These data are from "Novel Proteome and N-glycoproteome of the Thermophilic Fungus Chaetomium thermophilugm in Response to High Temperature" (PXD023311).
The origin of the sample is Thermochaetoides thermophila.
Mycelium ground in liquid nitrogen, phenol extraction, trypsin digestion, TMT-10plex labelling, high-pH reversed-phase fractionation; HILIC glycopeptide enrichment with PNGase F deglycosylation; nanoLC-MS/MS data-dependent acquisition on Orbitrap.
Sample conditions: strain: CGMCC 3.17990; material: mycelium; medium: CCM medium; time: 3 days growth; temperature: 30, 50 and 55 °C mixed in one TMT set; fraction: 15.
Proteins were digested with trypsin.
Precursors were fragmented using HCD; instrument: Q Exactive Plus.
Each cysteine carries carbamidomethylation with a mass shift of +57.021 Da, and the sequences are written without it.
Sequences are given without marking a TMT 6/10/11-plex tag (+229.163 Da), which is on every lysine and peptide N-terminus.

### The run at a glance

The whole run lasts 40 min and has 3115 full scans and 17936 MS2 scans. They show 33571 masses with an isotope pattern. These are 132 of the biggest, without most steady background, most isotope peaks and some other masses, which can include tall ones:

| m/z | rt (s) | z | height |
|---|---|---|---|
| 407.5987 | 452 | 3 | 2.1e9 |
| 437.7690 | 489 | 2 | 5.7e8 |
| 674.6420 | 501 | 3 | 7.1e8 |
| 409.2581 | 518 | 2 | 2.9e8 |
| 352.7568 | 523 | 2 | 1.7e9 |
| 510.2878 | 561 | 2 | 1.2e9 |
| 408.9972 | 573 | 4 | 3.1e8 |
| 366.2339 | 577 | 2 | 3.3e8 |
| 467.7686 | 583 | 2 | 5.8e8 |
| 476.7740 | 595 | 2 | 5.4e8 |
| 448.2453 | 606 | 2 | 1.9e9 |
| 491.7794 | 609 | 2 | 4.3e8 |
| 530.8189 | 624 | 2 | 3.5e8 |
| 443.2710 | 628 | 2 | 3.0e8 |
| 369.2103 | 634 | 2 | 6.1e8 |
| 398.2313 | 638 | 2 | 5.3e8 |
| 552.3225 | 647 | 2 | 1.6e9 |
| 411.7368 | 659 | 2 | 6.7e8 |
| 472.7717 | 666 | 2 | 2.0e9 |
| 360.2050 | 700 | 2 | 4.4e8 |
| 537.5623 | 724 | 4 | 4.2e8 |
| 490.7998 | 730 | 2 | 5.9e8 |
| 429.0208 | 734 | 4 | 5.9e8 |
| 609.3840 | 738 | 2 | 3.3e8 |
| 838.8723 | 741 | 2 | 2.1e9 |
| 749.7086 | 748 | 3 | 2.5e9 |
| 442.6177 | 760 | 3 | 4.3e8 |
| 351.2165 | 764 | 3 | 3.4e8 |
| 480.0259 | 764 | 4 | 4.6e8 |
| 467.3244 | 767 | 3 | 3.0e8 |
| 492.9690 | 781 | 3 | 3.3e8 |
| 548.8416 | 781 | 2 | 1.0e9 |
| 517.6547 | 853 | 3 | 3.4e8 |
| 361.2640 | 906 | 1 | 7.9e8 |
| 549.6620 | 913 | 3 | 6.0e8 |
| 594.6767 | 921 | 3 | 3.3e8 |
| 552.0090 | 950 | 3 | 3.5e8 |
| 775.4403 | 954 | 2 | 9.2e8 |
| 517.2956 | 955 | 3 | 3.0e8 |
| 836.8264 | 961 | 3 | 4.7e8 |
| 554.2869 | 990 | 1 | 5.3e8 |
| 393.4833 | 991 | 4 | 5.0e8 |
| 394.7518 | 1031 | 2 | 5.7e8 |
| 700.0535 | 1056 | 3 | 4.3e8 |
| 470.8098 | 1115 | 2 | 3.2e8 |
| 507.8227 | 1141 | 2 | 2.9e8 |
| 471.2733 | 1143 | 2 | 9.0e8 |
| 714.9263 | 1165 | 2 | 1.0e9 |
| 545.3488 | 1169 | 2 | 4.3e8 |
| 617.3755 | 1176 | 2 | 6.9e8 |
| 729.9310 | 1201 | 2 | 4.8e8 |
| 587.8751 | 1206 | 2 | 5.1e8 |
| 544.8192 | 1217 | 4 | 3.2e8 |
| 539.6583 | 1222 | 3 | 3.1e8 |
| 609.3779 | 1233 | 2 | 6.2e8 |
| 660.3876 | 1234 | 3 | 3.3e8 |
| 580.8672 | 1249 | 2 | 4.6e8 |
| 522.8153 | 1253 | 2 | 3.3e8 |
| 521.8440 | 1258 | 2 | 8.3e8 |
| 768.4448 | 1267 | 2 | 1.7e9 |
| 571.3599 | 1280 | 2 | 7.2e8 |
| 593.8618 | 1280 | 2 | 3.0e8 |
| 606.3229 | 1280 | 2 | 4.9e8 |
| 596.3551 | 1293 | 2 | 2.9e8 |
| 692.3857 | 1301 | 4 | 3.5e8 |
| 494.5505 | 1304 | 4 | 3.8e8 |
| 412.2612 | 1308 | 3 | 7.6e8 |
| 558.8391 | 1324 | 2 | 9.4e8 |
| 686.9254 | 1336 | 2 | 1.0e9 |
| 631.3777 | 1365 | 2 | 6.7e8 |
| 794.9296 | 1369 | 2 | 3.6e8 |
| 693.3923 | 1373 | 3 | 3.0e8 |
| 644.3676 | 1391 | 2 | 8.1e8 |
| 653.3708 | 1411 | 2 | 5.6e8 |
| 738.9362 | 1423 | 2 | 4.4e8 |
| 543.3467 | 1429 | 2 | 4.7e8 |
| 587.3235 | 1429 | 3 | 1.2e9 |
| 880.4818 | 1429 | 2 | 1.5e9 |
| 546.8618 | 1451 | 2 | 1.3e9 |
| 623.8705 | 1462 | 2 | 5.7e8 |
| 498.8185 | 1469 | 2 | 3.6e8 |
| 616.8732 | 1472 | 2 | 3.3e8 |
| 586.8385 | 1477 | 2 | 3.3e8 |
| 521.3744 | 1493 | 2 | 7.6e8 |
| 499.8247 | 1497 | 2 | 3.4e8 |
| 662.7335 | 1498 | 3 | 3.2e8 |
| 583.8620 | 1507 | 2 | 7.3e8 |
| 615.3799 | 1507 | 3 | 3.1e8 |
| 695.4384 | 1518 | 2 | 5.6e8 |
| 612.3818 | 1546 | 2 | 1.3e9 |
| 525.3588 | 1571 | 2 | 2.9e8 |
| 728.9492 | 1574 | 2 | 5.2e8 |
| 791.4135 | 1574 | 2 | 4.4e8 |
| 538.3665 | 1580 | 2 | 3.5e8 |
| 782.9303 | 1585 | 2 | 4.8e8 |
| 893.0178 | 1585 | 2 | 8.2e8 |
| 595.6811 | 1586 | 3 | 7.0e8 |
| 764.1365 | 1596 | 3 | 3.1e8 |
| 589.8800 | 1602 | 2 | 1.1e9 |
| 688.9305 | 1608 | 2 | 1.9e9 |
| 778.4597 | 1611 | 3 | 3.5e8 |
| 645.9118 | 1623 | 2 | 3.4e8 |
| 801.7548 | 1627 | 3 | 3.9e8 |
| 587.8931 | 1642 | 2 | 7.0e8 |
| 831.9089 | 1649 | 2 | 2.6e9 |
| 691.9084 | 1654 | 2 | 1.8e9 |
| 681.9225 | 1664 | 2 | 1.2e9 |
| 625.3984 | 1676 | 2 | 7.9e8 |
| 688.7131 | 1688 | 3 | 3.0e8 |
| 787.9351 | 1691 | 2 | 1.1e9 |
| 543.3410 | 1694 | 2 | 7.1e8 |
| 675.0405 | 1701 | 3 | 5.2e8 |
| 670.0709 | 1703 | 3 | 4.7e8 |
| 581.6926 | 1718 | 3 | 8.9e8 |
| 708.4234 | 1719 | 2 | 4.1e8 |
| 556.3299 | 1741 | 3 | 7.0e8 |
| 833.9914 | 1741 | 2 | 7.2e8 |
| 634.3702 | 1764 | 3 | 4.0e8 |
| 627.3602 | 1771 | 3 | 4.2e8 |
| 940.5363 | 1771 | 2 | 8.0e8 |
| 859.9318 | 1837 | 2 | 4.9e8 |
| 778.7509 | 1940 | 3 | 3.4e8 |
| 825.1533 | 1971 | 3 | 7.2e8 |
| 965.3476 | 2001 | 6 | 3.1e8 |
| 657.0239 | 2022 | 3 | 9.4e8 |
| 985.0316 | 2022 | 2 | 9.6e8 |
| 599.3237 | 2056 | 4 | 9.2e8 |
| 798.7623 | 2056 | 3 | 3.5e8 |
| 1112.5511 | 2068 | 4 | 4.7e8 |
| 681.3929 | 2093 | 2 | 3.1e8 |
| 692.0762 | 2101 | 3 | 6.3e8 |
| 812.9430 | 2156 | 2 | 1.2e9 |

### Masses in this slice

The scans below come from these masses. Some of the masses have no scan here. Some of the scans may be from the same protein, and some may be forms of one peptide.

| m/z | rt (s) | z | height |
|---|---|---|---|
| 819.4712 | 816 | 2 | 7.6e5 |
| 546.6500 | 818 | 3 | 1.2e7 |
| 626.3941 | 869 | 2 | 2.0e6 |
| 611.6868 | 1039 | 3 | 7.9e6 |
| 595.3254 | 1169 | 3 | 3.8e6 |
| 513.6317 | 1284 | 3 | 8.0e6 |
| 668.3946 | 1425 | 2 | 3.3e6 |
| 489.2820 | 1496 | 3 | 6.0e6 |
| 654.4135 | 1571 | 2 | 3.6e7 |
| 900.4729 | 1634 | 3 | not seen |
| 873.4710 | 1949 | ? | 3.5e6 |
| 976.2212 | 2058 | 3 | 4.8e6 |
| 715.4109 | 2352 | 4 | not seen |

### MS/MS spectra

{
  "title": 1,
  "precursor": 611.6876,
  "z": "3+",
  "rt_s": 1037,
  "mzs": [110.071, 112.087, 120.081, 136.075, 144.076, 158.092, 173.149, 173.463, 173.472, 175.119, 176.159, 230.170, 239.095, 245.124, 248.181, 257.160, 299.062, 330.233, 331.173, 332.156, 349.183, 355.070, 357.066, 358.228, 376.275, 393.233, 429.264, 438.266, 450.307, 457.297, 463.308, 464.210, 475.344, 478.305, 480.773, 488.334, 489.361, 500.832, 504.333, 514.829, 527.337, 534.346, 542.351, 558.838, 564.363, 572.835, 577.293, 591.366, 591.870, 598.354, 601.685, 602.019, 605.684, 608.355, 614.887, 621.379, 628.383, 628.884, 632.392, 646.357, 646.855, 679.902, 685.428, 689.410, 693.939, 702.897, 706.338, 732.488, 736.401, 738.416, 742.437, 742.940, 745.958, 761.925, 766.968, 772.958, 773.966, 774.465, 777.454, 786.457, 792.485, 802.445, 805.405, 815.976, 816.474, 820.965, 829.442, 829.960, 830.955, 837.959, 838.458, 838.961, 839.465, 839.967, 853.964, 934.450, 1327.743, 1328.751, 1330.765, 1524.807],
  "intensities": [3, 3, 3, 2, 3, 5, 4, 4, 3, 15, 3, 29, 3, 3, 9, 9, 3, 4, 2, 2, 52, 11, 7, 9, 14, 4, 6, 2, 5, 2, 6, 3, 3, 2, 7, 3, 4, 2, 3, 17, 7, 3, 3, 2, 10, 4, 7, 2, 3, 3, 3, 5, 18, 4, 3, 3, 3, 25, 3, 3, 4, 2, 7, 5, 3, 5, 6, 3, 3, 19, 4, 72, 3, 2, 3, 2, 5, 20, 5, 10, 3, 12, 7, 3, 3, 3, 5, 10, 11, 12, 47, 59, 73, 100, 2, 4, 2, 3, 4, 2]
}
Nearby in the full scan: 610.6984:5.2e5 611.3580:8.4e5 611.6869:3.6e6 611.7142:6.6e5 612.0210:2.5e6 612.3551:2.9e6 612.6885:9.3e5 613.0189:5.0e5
Peak annotations: 175.119 = y1 +R; 349.183 = y3 +SS; 464.210 = y4 +D; 577.293 = y5 +L; 706.338 = y6 +E; 805.405 = y7 +V; 934.450 = y8 +E; 646.357 = y9^2 +K; 702.897 = y10^2 +L; 738.416 = y11^2 +A; 358.228 = b1 +Q; 429.264 = b2 +A; 542.351 = b3 +L; 450.307 = b4^2 +K; 514.829 = b5^2 +E; 564.363 = b6^2 +V; 628.884 = b7^2 +E; 685.428 = b8^2 +L; 742.940 = b9^2 +D; 786.457 = b10^2 +S; 158.092 = y1-17; 245.124 = y2-17; 331.173 = y3-18; 332.156 = y3-17; 777.454 = b10-18^2; 820.965 = b11-18^2; 330.233 = a1; 605.684 = precursor-18^3; 112.087 = Imm-R-17; 230.170 = intact tag; 646.855 = y9^2 13C
Assignment: QALKEVELDSSR
Confidence in the match: 0.99
Alternative assignments: none found
From: Fimbrin (CTHT_0045270, G0S9B9, Chaetomium thermophilum)

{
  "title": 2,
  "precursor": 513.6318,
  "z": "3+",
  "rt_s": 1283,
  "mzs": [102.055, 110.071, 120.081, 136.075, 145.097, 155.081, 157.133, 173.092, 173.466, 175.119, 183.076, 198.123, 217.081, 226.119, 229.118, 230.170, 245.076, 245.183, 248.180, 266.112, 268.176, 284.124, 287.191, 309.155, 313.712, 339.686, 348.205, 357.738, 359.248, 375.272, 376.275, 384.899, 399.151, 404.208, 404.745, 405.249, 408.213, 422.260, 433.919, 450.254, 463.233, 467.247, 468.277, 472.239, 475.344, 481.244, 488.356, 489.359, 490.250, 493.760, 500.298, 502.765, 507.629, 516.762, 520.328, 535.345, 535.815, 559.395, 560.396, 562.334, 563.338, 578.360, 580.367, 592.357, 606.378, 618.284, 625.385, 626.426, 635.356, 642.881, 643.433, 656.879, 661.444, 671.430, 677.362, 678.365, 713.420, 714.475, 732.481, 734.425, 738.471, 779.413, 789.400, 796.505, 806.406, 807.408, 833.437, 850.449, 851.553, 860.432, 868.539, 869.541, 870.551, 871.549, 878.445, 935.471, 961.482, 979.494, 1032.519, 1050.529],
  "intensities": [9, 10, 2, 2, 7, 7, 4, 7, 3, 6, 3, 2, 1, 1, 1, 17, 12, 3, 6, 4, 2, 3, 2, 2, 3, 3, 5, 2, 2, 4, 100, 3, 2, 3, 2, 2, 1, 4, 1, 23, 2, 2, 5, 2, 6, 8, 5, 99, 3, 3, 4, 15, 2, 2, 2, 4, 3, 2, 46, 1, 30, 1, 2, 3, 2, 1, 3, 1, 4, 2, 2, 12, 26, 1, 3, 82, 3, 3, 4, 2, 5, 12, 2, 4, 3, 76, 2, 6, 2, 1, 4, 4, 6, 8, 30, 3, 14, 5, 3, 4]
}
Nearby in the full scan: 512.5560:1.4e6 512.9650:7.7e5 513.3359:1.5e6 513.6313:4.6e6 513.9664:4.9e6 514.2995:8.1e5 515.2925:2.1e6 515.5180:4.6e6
Peak annotations: 376.275 = y1 +K; 489.359 = y2 +I; 245.183 = y2^2; 560.396 = y3 +A; 661.444 = y4 +T; 732.481 = y5 +A; 287.191 = b1 +G; 450.254 = b2 +Y; 563.338 = b3 +I; 678.365 = b4 +D; 807.408 = b5 +E; 878.445 = b6 +A; 979.494 = b7 +T; 1050.529 = b8 +A; 359.248 = y1-17; 643.433 = y4-18; 714.475 = y5-18; 357.738 = y5-18^2; 789.400 = b5-18; 860.432 = b6-18; 961.482 = b7-18; 1032.519 = b8-18; 422.260 = a2; 535.345 = a3; 779.413 = a5; 850.449 = a6; 507.629 = precursor-18^3; 145.097 = internal-AT-28; 155.081 = internal-AT-18; 173.092 = internal-AT; 217.081 = internal-DE-28; 229.118 = internal-ID; 245.076 = internal-DE; 102.055 = Imm-E; 136.075 = Imm-Y; 230.170 = intact tag
Assignment: GYIDEATAIK
Confidence in the match: 0.99
Alternative assignments: none found
From: Fimbrin (CTHT_0045270, G0S9B9, Chaetomium thermophilum)

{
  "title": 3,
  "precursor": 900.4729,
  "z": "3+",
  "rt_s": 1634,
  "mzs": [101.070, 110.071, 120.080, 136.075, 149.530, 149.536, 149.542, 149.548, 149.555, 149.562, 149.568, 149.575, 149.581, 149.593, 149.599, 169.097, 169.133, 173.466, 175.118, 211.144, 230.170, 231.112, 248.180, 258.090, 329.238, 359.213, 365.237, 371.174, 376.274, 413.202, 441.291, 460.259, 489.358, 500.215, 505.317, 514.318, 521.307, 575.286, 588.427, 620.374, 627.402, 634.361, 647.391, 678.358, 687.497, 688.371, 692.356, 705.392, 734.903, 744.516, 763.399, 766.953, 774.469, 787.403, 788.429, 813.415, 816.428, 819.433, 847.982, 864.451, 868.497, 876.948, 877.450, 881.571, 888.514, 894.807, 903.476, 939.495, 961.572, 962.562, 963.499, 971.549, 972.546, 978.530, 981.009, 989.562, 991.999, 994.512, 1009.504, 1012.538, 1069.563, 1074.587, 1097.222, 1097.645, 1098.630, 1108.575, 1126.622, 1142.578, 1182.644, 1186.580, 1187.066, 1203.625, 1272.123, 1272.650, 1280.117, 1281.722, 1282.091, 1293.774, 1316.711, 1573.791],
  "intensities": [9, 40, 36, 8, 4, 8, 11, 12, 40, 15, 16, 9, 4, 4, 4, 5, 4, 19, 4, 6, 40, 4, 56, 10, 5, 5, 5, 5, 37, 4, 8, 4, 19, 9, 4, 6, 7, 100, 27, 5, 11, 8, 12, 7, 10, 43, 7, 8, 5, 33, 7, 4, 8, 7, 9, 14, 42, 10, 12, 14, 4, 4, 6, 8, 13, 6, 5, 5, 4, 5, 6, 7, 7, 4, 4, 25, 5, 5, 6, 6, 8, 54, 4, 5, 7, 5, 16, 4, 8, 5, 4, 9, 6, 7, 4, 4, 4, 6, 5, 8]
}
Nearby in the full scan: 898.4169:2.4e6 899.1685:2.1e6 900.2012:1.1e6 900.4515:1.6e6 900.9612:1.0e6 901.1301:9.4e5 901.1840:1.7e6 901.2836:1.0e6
Peak annotations: 376.274 = y1 +K; 505.317 = y2 +E; 634.361 = y3 +E; 763.399 = y4 +E; 864.451 = y5 +T; 1074.587 = y7 +PI; 1203.625 = y8 +E; 1316.711 = y9 +L; 1573.791 = y11 +PC; 787.403 = y11^2; 329.238 = b1 +V; 514.318 = b3 +AN; 627.402 = b4 +L; 774.469 = b5 +F; 888.514 = b6 +N; 989.562 = b7 +T; 1126.622 = b8 +H; 692.356 = b10^2 +PC; 813.415 = b12^2 +LE; 971.549 = b7-18; 961.572 = a7; 1098.630 = a8; 894.807 = precursor-17^3; 371.174 = internal-PCL; 500.215 = internal-PCLE; 110.071 = Imm-H; 120.080 = Imm-F; 230.170 = intact tag; 972.546 = b7-18 13C
Assignment: VANLFNTHPCLEPITEEEK
Confidence in the match: 0.99
Alternative assignments: none found
From: Fimbrin (CTHT_0045270, G0S9B9, Chaetomium thermophilum)

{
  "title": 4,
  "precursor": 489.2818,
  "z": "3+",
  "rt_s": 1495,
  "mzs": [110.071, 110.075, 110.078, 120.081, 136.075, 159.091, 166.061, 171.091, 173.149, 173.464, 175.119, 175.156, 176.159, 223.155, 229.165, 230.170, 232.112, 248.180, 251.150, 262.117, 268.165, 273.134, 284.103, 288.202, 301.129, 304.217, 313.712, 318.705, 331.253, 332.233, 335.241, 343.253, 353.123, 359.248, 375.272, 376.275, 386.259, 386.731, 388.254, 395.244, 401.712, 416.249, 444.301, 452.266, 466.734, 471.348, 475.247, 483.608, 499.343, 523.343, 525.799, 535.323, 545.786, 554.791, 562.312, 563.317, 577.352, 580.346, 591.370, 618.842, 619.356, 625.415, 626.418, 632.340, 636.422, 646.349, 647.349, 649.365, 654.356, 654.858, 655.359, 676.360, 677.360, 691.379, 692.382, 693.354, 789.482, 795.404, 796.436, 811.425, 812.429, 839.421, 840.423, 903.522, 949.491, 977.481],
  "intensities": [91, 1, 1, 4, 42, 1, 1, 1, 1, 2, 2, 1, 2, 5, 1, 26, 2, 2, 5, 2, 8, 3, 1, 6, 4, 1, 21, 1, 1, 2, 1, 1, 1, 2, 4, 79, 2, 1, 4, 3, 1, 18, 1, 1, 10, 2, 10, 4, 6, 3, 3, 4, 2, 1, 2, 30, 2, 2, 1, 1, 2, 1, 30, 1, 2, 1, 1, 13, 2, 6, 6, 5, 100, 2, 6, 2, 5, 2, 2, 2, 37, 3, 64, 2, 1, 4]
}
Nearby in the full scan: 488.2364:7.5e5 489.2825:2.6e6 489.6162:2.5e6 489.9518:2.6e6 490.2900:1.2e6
Peak annotations: 376.275 = y1 +K; 626.418 = y3 +HL; 313.712 = y3^2; 789.482 = y4 +Y; 395.244 = y4^2; 903.522 = y5 +N; 452.266 = y5^2; 525.799 = y6^2 +F; 416.249 = b1 +W; 563.317 = b2 +F; 677.360 = b3 +N; 840.423 = b4 +Y; 977.481 = b5 +H; 545.786 = b6^2 +L; 359.248 = y1-17; 471.348 = y2-18; 386.731 = y4-17^2; 388.254 = a1; 535.323 = a2; 649.365 = a3; 812.429 = a4; 949.491 = a5; 483.608 = precursor-17^3; 223.155 = internal-HL-28; 251.150 = internal-HL; 262.117 = internal-FN; 273.134 = internal-YH-28; 301.129 = internal-YH; 110.071 = Imm-H; 120.081 = Imm-F; 136.075 = Imm-Y; 159.091 = Imm-W; 230.170 = intact tag
Assignment: WFNYHLK
Confidence in the match: 0.99
Alternative assignments: none found
From: Fimbrin (CTHT_0045270, G0S9B9, Chaetomium thermophilum)

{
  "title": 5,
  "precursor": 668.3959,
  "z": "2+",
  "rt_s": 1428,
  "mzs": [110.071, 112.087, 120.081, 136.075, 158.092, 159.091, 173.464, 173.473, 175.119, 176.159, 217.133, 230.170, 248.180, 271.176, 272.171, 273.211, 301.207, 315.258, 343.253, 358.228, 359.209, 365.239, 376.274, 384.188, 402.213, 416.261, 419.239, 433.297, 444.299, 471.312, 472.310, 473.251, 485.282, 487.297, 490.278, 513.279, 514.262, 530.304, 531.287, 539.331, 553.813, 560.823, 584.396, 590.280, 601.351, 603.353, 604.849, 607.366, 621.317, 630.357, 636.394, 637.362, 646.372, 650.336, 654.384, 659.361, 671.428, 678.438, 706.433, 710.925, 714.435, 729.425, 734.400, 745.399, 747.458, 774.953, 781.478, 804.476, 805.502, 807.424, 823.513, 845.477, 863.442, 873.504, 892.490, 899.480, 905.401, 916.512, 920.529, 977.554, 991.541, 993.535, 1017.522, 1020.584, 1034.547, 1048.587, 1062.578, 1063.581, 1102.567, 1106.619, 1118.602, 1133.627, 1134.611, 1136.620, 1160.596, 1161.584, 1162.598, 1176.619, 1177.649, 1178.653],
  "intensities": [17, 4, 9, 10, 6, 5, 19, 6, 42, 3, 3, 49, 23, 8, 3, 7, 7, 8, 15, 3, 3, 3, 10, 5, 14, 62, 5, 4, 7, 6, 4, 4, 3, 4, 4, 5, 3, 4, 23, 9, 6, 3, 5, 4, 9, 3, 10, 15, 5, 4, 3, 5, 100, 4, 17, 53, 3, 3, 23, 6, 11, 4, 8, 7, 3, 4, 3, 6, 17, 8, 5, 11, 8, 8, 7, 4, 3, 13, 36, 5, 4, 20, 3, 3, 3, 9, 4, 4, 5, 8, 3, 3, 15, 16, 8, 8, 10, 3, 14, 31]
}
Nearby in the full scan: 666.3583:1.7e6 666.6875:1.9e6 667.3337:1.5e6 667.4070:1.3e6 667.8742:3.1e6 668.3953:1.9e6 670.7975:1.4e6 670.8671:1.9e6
Peak annotations: 175.119 = y1 +R; 416.261 = y4 +GAL; 531.287 = y5 +D; 630.357 = y6 +V; 729.425 = y7 +V; 892.490 = y8 +Y; 993.535 = y9 +T; 343.253 = b1 +L; 444.299 = b2 +T; 607.366 = b3 +Y; 706.433 = b4 +V; 805.502 = b5 +V; 920.529 = b6 +D; 977.554 = b7 +G; 1048.587 = b8 +A; 158.092 = y1-17; 271.176 = y2-17; 513.279 = y5-18; 514.262 = y5-17; 315.258 = a1; 678.438 = a4; 112.087 = Imm-R-17; 136.075 = Imm-Y; 230.170 = intact tag
Assignment: LTYVVDGALR
Confidence in the match: 0.99
Alternative assignments: none found
From: FAD-binding PCMH-type domain-containing protein (CTHT_0069200, G0SH96, Chaetomium thermophilum)

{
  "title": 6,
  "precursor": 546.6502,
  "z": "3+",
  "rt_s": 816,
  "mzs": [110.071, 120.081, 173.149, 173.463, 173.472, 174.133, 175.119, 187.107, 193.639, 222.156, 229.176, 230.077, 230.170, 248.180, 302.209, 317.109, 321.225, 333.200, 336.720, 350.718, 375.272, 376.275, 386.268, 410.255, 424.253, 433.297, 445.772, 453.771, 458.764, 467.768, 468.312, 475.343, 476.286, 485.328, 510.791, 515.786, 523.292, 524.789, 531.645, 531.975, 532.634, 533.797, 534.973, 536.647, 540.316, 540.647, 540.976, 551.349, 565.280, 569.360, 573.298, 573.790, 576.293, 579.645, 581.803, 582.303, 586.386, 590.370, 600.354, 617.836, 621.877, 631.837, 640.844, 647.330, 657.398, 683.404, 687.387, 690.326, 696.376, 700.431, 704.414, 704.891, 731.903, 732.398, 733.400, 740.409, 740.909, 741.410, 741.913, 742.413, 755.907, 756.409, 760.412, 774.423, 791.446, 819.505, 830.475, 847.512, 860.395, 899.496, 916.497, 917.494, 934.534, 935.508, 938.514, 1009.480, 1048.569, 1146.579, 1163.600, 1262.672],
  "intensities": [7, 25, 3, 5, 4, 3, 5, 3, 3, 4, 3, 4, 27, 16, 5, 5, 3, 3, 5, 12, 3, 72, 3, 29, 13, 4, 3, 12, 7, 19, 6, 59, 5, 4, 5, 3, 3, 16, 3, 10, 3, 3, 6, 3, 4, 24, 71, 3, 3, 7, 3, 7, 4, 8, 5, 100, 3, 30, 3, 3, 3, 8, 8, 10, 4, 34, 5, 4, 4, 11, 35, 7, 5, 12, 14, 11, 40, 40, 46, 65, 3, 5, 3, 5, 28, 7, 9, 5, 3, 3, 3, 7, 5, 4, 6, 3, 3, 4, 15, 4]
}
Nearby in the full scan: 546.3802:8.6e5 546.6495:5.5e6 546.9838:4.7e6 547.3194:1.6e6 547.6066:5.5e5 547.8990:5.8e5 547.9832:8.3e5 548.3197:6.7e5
Peak annotations: 376.275 = y1 +K; 475.343 = y2 +V; 590.370 = y3 +D; 704.414 = y4 +N; 791.446 = y5 +S; 938.514 = y6 +F; 386.268 = b1 +R; 193.639 = b1^2; 586.386 = b3 +VT; 700.431 = b4 +N; 350.718 = b4^2; 424.253 = b5^2 +F; 934.534 = b6 +S; 467.768 = b6^2; 1048.569 = b7 +N; 524.789 = b7^2; 1163.600 = b8 +D; 582.303 = b8^2; 1262.672 = b9 +V; 631.837 = b9^2; 687.387 = y4-17; 774.423 = y5-17; 617.836 = y9-18^2; 468.312 = b2-17; 569.360 = b3-17; 683.404 = b4-17; 830.475 = b5-17; 458.764 = b6-18^2; 515.786 = b7-18^2; 1146.579 = b8-17; 573.298 = b8-18^2; 573.790 = b8-17^2; 540.647 = precursor-18^3; 540.976 = precursor-17^3; 230.077 = internal-ND; 317.109 = internal-SND; 120.081 = Imm-F; 230.170 = intact tag
Assignment: RVTNFSNDVK
Confidence in the match: 0.99
Alternative assignments: none found
From: Fimbrin (CTHT_0045270, G0S9B9, Chaetomium thermophilum)

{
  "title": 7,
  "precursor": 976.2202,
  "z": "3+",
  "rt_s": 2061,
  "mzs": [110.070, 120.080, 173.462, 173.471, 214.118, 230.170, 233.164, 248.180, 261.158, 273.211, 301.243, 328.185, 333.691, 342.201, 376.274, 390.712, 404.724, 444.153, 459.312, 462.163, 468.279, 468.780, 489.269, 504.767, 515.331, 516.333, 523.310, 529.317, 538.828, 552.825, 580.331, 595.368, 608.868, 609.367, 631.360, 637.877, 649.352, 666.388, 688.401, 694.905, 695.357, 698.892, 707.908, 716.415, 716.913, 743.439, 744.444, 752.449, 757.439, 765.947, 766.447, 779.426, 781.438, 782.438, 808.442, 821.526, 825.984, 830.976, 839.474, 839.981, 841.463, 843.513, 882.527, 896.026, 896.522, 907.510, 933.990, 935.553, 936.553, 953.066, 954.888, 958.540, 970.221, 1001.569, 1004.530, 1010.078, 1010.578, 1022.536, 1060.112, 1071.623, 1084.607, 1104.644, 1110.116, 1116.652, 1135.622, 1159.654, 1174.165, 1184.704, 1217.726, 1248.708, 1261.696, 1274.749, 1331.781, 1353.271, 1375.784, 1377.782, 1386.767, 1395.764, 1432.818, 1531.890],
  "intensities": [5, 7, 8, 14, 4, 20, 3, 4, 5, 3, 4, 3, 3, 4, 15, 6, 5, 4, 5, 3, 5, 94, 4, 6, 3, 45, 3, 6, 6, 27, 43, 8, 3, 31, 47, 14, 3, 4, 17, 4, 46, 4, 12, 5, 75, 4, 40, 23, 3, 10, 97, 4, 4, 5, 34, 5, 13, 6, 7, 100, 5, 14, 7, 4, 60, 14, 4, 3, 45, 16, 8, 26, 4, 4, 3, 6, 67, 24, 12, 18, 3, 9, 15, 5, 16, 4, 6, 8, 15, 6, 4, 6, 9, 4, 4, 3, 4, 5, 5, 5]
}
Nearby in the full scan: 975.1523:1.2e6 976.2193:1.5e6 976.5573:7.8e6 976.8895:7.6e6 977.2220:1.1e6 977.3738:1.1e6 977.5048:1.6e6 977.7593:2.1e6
Peak annotations: 376.274 = y1 +K; 523.310 = y2 +M[Oxidation]; 580.331 = y3 +G; 695.357 = y4 +N[Deamidated]; 808.442 = y5 +L; 404.724 = y5^2; 907.510 = y6 +V; 1022.536 = y7 +D; 1135.622 = y8 +L; 1248.708 = y9 +L; 1395.764 = y10 +F; 821.526 = b3 +SFK; 936.553 = b4 +D; 468.780 = b4^2; 1104.644 = b6 +PA; 552.825 = b6^2; 1217.726 = b7 +I; 609.367 = b7^2; 1274.749 = b8 +G; 637.877 = b8^2; 1375.784 = b9 +T; 688.401 = b9^2; 1432.818 = b10 +G; 716.913 = b10^2; 1531.890 = b11 +V; 766.447 = b11^2; 839.981 = b12^2 +F; 896.522 = b13^2 +L; 953.066 = b14^2 +L; 1010.578 = b15^2 +D; 1060.112 = b16^2 +V; 1116.652 = b17^2 +L; 1174.165 = b18^2 +N[Deamidated]; 459.312 = y2-64; 516.333 = y3-64; 631.360 = y4-64; 744.444 = y5-64; 843.513 = y6-64; 958.540 = y7-64; 1004.530 = y7-18; 1071.623 = y8-64; 1184.704 = y9-64; 1331.781 = y10-64; 707.908 = b10-18^2; 757.439 = b11-18^2; 830.976 = b12-18^2; 1001.569 = b15-18^2; 954.888 = precursor-64^3; 970.221 = precursor-18^3; 233.164 = internal-FL-28; 261.158 = internal-FL; 328.185 = internal-LDV; 342.201 = internal-LLD; 489.269 = internal-FLLD; 120.080 = Imm-F; 230.170 = intact tag
Assignment: SFKDPAIGTGVFLLDVLN[Deamidated]GM[Oxidation]K
Confidence in the match: 0.99
Alternative assignments: none found
From: Fimbrin (CTHT_0045270, G0S9B9, Chaetomium thermophilum)

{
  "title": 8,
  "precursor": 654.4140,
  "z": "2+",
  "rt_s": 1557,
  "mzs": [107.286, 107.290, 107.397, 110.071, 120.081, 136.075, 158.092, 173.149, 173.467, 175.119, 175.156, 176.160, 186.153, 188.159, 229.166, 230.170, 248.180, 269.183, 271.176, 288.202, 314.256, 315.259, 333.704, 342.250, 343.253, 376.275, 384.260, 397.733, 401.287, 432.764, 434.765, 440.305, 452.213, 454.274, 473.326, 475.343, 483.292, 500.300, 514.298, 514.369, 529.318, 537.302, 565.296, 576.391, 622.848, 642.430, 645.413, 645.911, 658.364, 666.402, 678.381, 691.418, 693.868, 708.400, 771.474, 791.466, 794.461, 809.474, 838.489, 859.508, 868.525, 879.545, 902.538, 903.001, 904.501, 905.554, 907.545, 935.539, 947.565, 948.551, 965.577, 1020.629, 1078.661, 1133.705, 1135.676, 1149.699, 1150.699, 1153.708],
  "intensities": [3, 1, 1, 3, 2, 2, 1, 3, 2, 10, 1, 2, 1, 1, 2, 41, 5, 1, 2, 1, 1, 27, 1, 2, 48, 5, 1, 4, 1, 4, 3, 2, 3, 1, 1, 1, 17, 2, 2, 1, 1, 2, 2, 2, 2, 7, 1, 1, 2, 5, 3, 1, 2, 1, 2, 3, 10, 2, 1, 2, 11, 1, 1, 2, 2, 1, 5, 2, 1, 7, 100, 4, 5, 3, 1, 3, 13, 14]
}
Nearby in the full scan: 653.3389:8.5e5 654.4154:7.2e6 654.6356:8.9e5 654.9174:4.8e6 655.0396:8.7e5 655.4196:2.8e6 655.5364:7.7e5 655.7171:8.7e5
Peak annotations: 175.119 = y1 +R; 288.202 = y2 +L; 401.287 = y3 +L; 514.369 = y4 +I; 642.430 = y5 +Q; 771.474 = y6 +E; 868.525 = y7 +P; 434.765 = y7^2; 965.577 = y8 +P; 483.292 = y8^2; 343.253 = b1 +L; 440.305 = b2 +P; 666.402 = b4 +PE; 794.461 = b5 +Q; 907.545 = b6 +I; 1020.629 = b7 +L; 1133.705 = b8 +L; 158.092 = y1-17; 271.176 = y2-17; 384.260 = y3-17; 947.565 = y8-18; 948.551 = y8-17; 315.259 = a1; 879.545 = a6; 645.413 = precursor-18^2; 452.213 = internal-PPEQ; 565.296 = internal-PPEQI; 678.381 = internal-PPEQIL; 230.170 = intact tag; 645.911 = precursor-18^2 13C
Assignment: LPPEQILLR
Confidence in the match: 0.99
Alternative assignments: none found
From: Fimbrin (CTHT_0045270, G0S9B9, Chaetomium thermophilum)

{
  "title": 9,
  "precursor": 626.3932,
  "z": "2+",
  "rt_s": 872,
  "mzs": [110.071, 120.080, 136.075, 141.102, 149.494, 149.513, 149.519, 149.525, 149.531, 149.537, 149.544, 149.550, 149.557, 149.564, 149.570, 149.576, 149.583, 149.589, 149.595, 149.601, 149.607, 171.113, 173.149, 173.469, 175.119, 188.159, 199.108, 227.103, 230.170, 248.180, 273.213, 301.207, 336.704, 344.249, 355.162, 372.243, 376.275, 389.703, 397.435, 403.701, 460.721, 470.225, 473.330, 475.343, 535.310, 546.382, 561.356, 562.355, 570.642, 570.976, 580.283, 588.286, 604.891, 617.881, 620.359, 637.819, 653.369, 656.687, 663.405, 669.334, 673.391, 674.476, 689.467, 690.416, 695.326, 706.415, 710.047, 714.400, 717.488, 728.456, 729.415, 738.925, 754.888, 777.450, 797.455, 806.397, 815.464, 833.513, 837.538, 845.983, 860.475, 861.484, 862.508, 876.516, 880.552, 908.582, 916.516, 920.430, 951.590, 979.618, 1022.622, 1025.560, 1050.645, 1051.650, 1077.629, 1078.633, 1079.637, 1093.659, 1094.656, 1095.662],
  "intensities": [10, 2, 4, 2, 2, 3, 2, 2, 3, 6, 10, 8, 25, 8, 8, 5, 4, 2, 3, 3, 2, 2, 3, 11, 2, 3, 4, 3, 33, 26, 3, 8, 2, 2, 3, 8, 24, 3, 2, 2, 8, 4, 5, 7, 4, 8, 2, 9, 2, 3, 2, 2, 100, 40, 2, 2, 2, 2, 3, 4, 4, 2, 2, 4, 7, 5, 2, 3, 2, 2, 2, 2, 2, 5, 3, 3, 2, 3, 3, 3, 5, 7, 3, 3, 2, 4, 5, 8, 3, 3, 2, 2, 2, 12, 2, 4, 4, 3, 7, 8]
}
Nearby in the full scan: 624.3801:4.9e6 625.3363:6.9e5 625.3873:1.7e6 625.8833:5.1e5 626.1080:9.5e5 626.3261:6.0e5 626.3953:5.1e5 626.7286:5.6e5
Peak annotations: nothing assigned
Assignment: unassigned

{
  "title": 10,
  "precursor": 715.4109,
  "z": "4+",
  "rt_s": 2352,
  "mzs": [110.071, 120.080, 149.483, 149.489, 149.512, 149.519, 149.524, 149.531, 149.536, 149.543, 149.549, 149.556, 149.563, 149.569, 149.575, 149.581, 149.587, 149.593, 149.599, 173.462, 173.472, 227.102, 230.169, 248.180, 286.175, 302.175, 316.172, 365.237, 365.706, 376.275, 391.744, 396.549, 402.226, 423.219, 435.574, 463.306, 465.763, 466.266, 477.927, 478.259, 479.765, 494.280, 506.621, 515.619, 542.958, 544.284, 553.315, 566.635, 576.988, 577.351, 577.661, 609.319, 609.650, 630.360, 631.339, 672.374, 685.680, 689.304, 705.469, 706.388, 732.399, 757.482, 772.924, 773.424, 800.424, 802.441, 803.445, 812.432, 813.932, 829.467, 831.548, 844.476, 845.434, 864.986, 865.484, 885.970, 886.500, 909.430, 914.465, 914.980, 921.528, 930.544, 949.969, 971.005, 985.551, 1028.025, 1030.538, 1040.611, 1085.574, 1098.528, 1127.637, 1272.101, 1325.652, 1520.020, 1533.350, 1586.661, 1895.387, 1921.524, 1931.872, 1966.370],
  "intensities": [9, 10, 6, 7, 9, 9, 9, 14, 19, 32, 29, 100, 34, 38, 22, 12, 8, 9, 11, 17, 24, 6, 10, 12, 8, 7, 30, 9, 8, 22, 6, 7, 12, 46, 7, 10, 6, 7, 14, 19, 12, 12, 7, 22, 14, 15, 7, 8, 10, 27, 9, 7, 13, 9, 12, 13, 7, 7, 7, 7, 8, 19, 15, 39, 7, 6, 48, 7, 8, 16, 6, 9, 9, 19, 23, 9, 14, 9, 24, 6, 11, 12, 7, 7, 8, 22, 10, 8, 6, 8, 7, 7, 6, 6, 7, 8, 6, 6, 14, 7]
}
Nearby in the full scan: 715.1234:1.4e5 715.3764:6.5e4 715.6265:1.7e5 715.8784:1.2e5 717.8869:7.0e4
Peak annotations: nothing assigned
Assignment: no reliable match

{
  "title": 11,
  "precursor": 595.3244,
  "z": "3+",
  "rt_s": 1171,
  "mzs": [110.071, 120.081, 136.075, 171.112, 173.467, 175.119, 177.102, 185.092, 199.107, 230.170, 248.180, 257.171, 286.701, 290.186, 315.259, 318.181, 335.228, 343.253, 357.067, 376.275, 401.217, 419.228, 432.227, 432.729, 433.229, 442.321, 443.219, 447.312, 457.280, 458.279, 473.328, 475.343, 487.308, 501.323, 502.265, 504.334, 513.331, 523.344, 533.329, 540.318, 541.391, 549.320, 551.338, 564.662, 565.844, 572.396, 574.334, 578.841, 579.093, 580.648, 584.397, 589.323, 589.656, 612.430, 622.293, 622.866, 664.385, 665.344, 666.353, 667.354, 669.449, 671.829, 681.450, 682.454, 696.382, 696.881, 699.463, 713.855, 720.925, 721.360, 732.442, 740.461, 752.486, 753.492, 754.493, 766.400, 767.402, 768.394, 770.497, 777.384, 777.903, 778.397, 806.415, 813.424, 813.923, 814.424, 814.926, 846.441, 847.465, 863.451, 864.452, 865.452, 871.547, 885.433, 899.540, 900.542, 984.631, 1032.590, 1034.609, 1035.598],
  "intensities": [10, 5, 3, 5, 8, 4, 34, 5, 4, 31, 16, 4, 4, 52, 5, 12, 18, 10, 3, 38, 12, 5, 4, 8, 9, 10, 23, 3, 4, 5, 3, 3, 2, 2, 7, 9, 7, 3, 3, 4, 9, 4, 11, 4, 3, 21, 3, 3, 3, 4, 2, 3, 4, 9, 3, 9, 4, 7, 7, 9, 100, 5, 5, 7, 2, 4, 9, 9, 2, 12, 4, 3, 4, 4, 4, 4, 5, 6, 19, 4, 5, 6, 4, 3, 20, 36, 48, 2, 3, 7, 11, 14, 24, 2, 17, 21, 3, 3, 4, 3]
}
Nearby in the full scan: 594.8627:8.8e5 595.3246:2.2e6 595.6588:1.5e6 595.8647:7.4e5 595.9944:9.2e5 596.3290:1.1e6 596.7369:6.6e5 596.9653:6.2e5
Peak annotations: nothing assigned
Assignment: no reliable match

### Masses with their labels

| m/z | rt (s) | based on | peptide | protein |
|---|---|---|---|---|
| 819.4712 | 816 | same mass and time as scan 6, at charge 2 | RVTNFSNDVK | Fimbrin (G0S9B9) |
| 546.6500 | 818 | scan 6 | RVTNFSNDVK | Fimbrin (G0S9B9) |
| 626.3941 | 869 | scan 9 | unassigned | - |
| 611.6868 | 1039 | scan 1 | QALKEVELDSSR | Fimbrin (G0S9B9) |
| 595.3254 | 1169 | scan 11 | unassigned | - |
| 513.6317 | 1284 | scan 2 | GYIDEATAIK | Fimbrin (G0S9B9) |
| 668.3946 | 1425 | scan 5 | LTYVVDGALR | FAD-binding PCMH-type domain-containing protein (G0SH96) |
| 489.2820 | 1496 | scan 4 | WFNYHLK | Fimbrin (G0S9B9) |
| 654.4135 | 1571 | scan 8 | LPPEQILLR | Fimbrin (G0S9B9) |
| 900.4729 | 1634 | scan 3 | VANLFNTHPCLEPITEEEK | Fimbrin (G0S9B9) |
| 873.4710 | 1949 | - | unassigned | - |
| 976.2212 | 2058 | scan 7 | SFKDPAIGTGVFLLDVLN[Deamidated]GM[Oxidation]K | Fimbrin (G0S9B9) |
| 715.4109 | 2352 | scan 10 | unassigned | - |

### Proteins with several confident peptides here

- Scans 1, 2, 3, 4, 6, 7 and 8: 7 peptides of Fimbrin (CTHT_0045270, G0S9B9, Chaetomium thermophilum). These scans cover residues 36-45, 60-71, 288-303, 310-319, 384-402 and 563-583 of its 651 residues.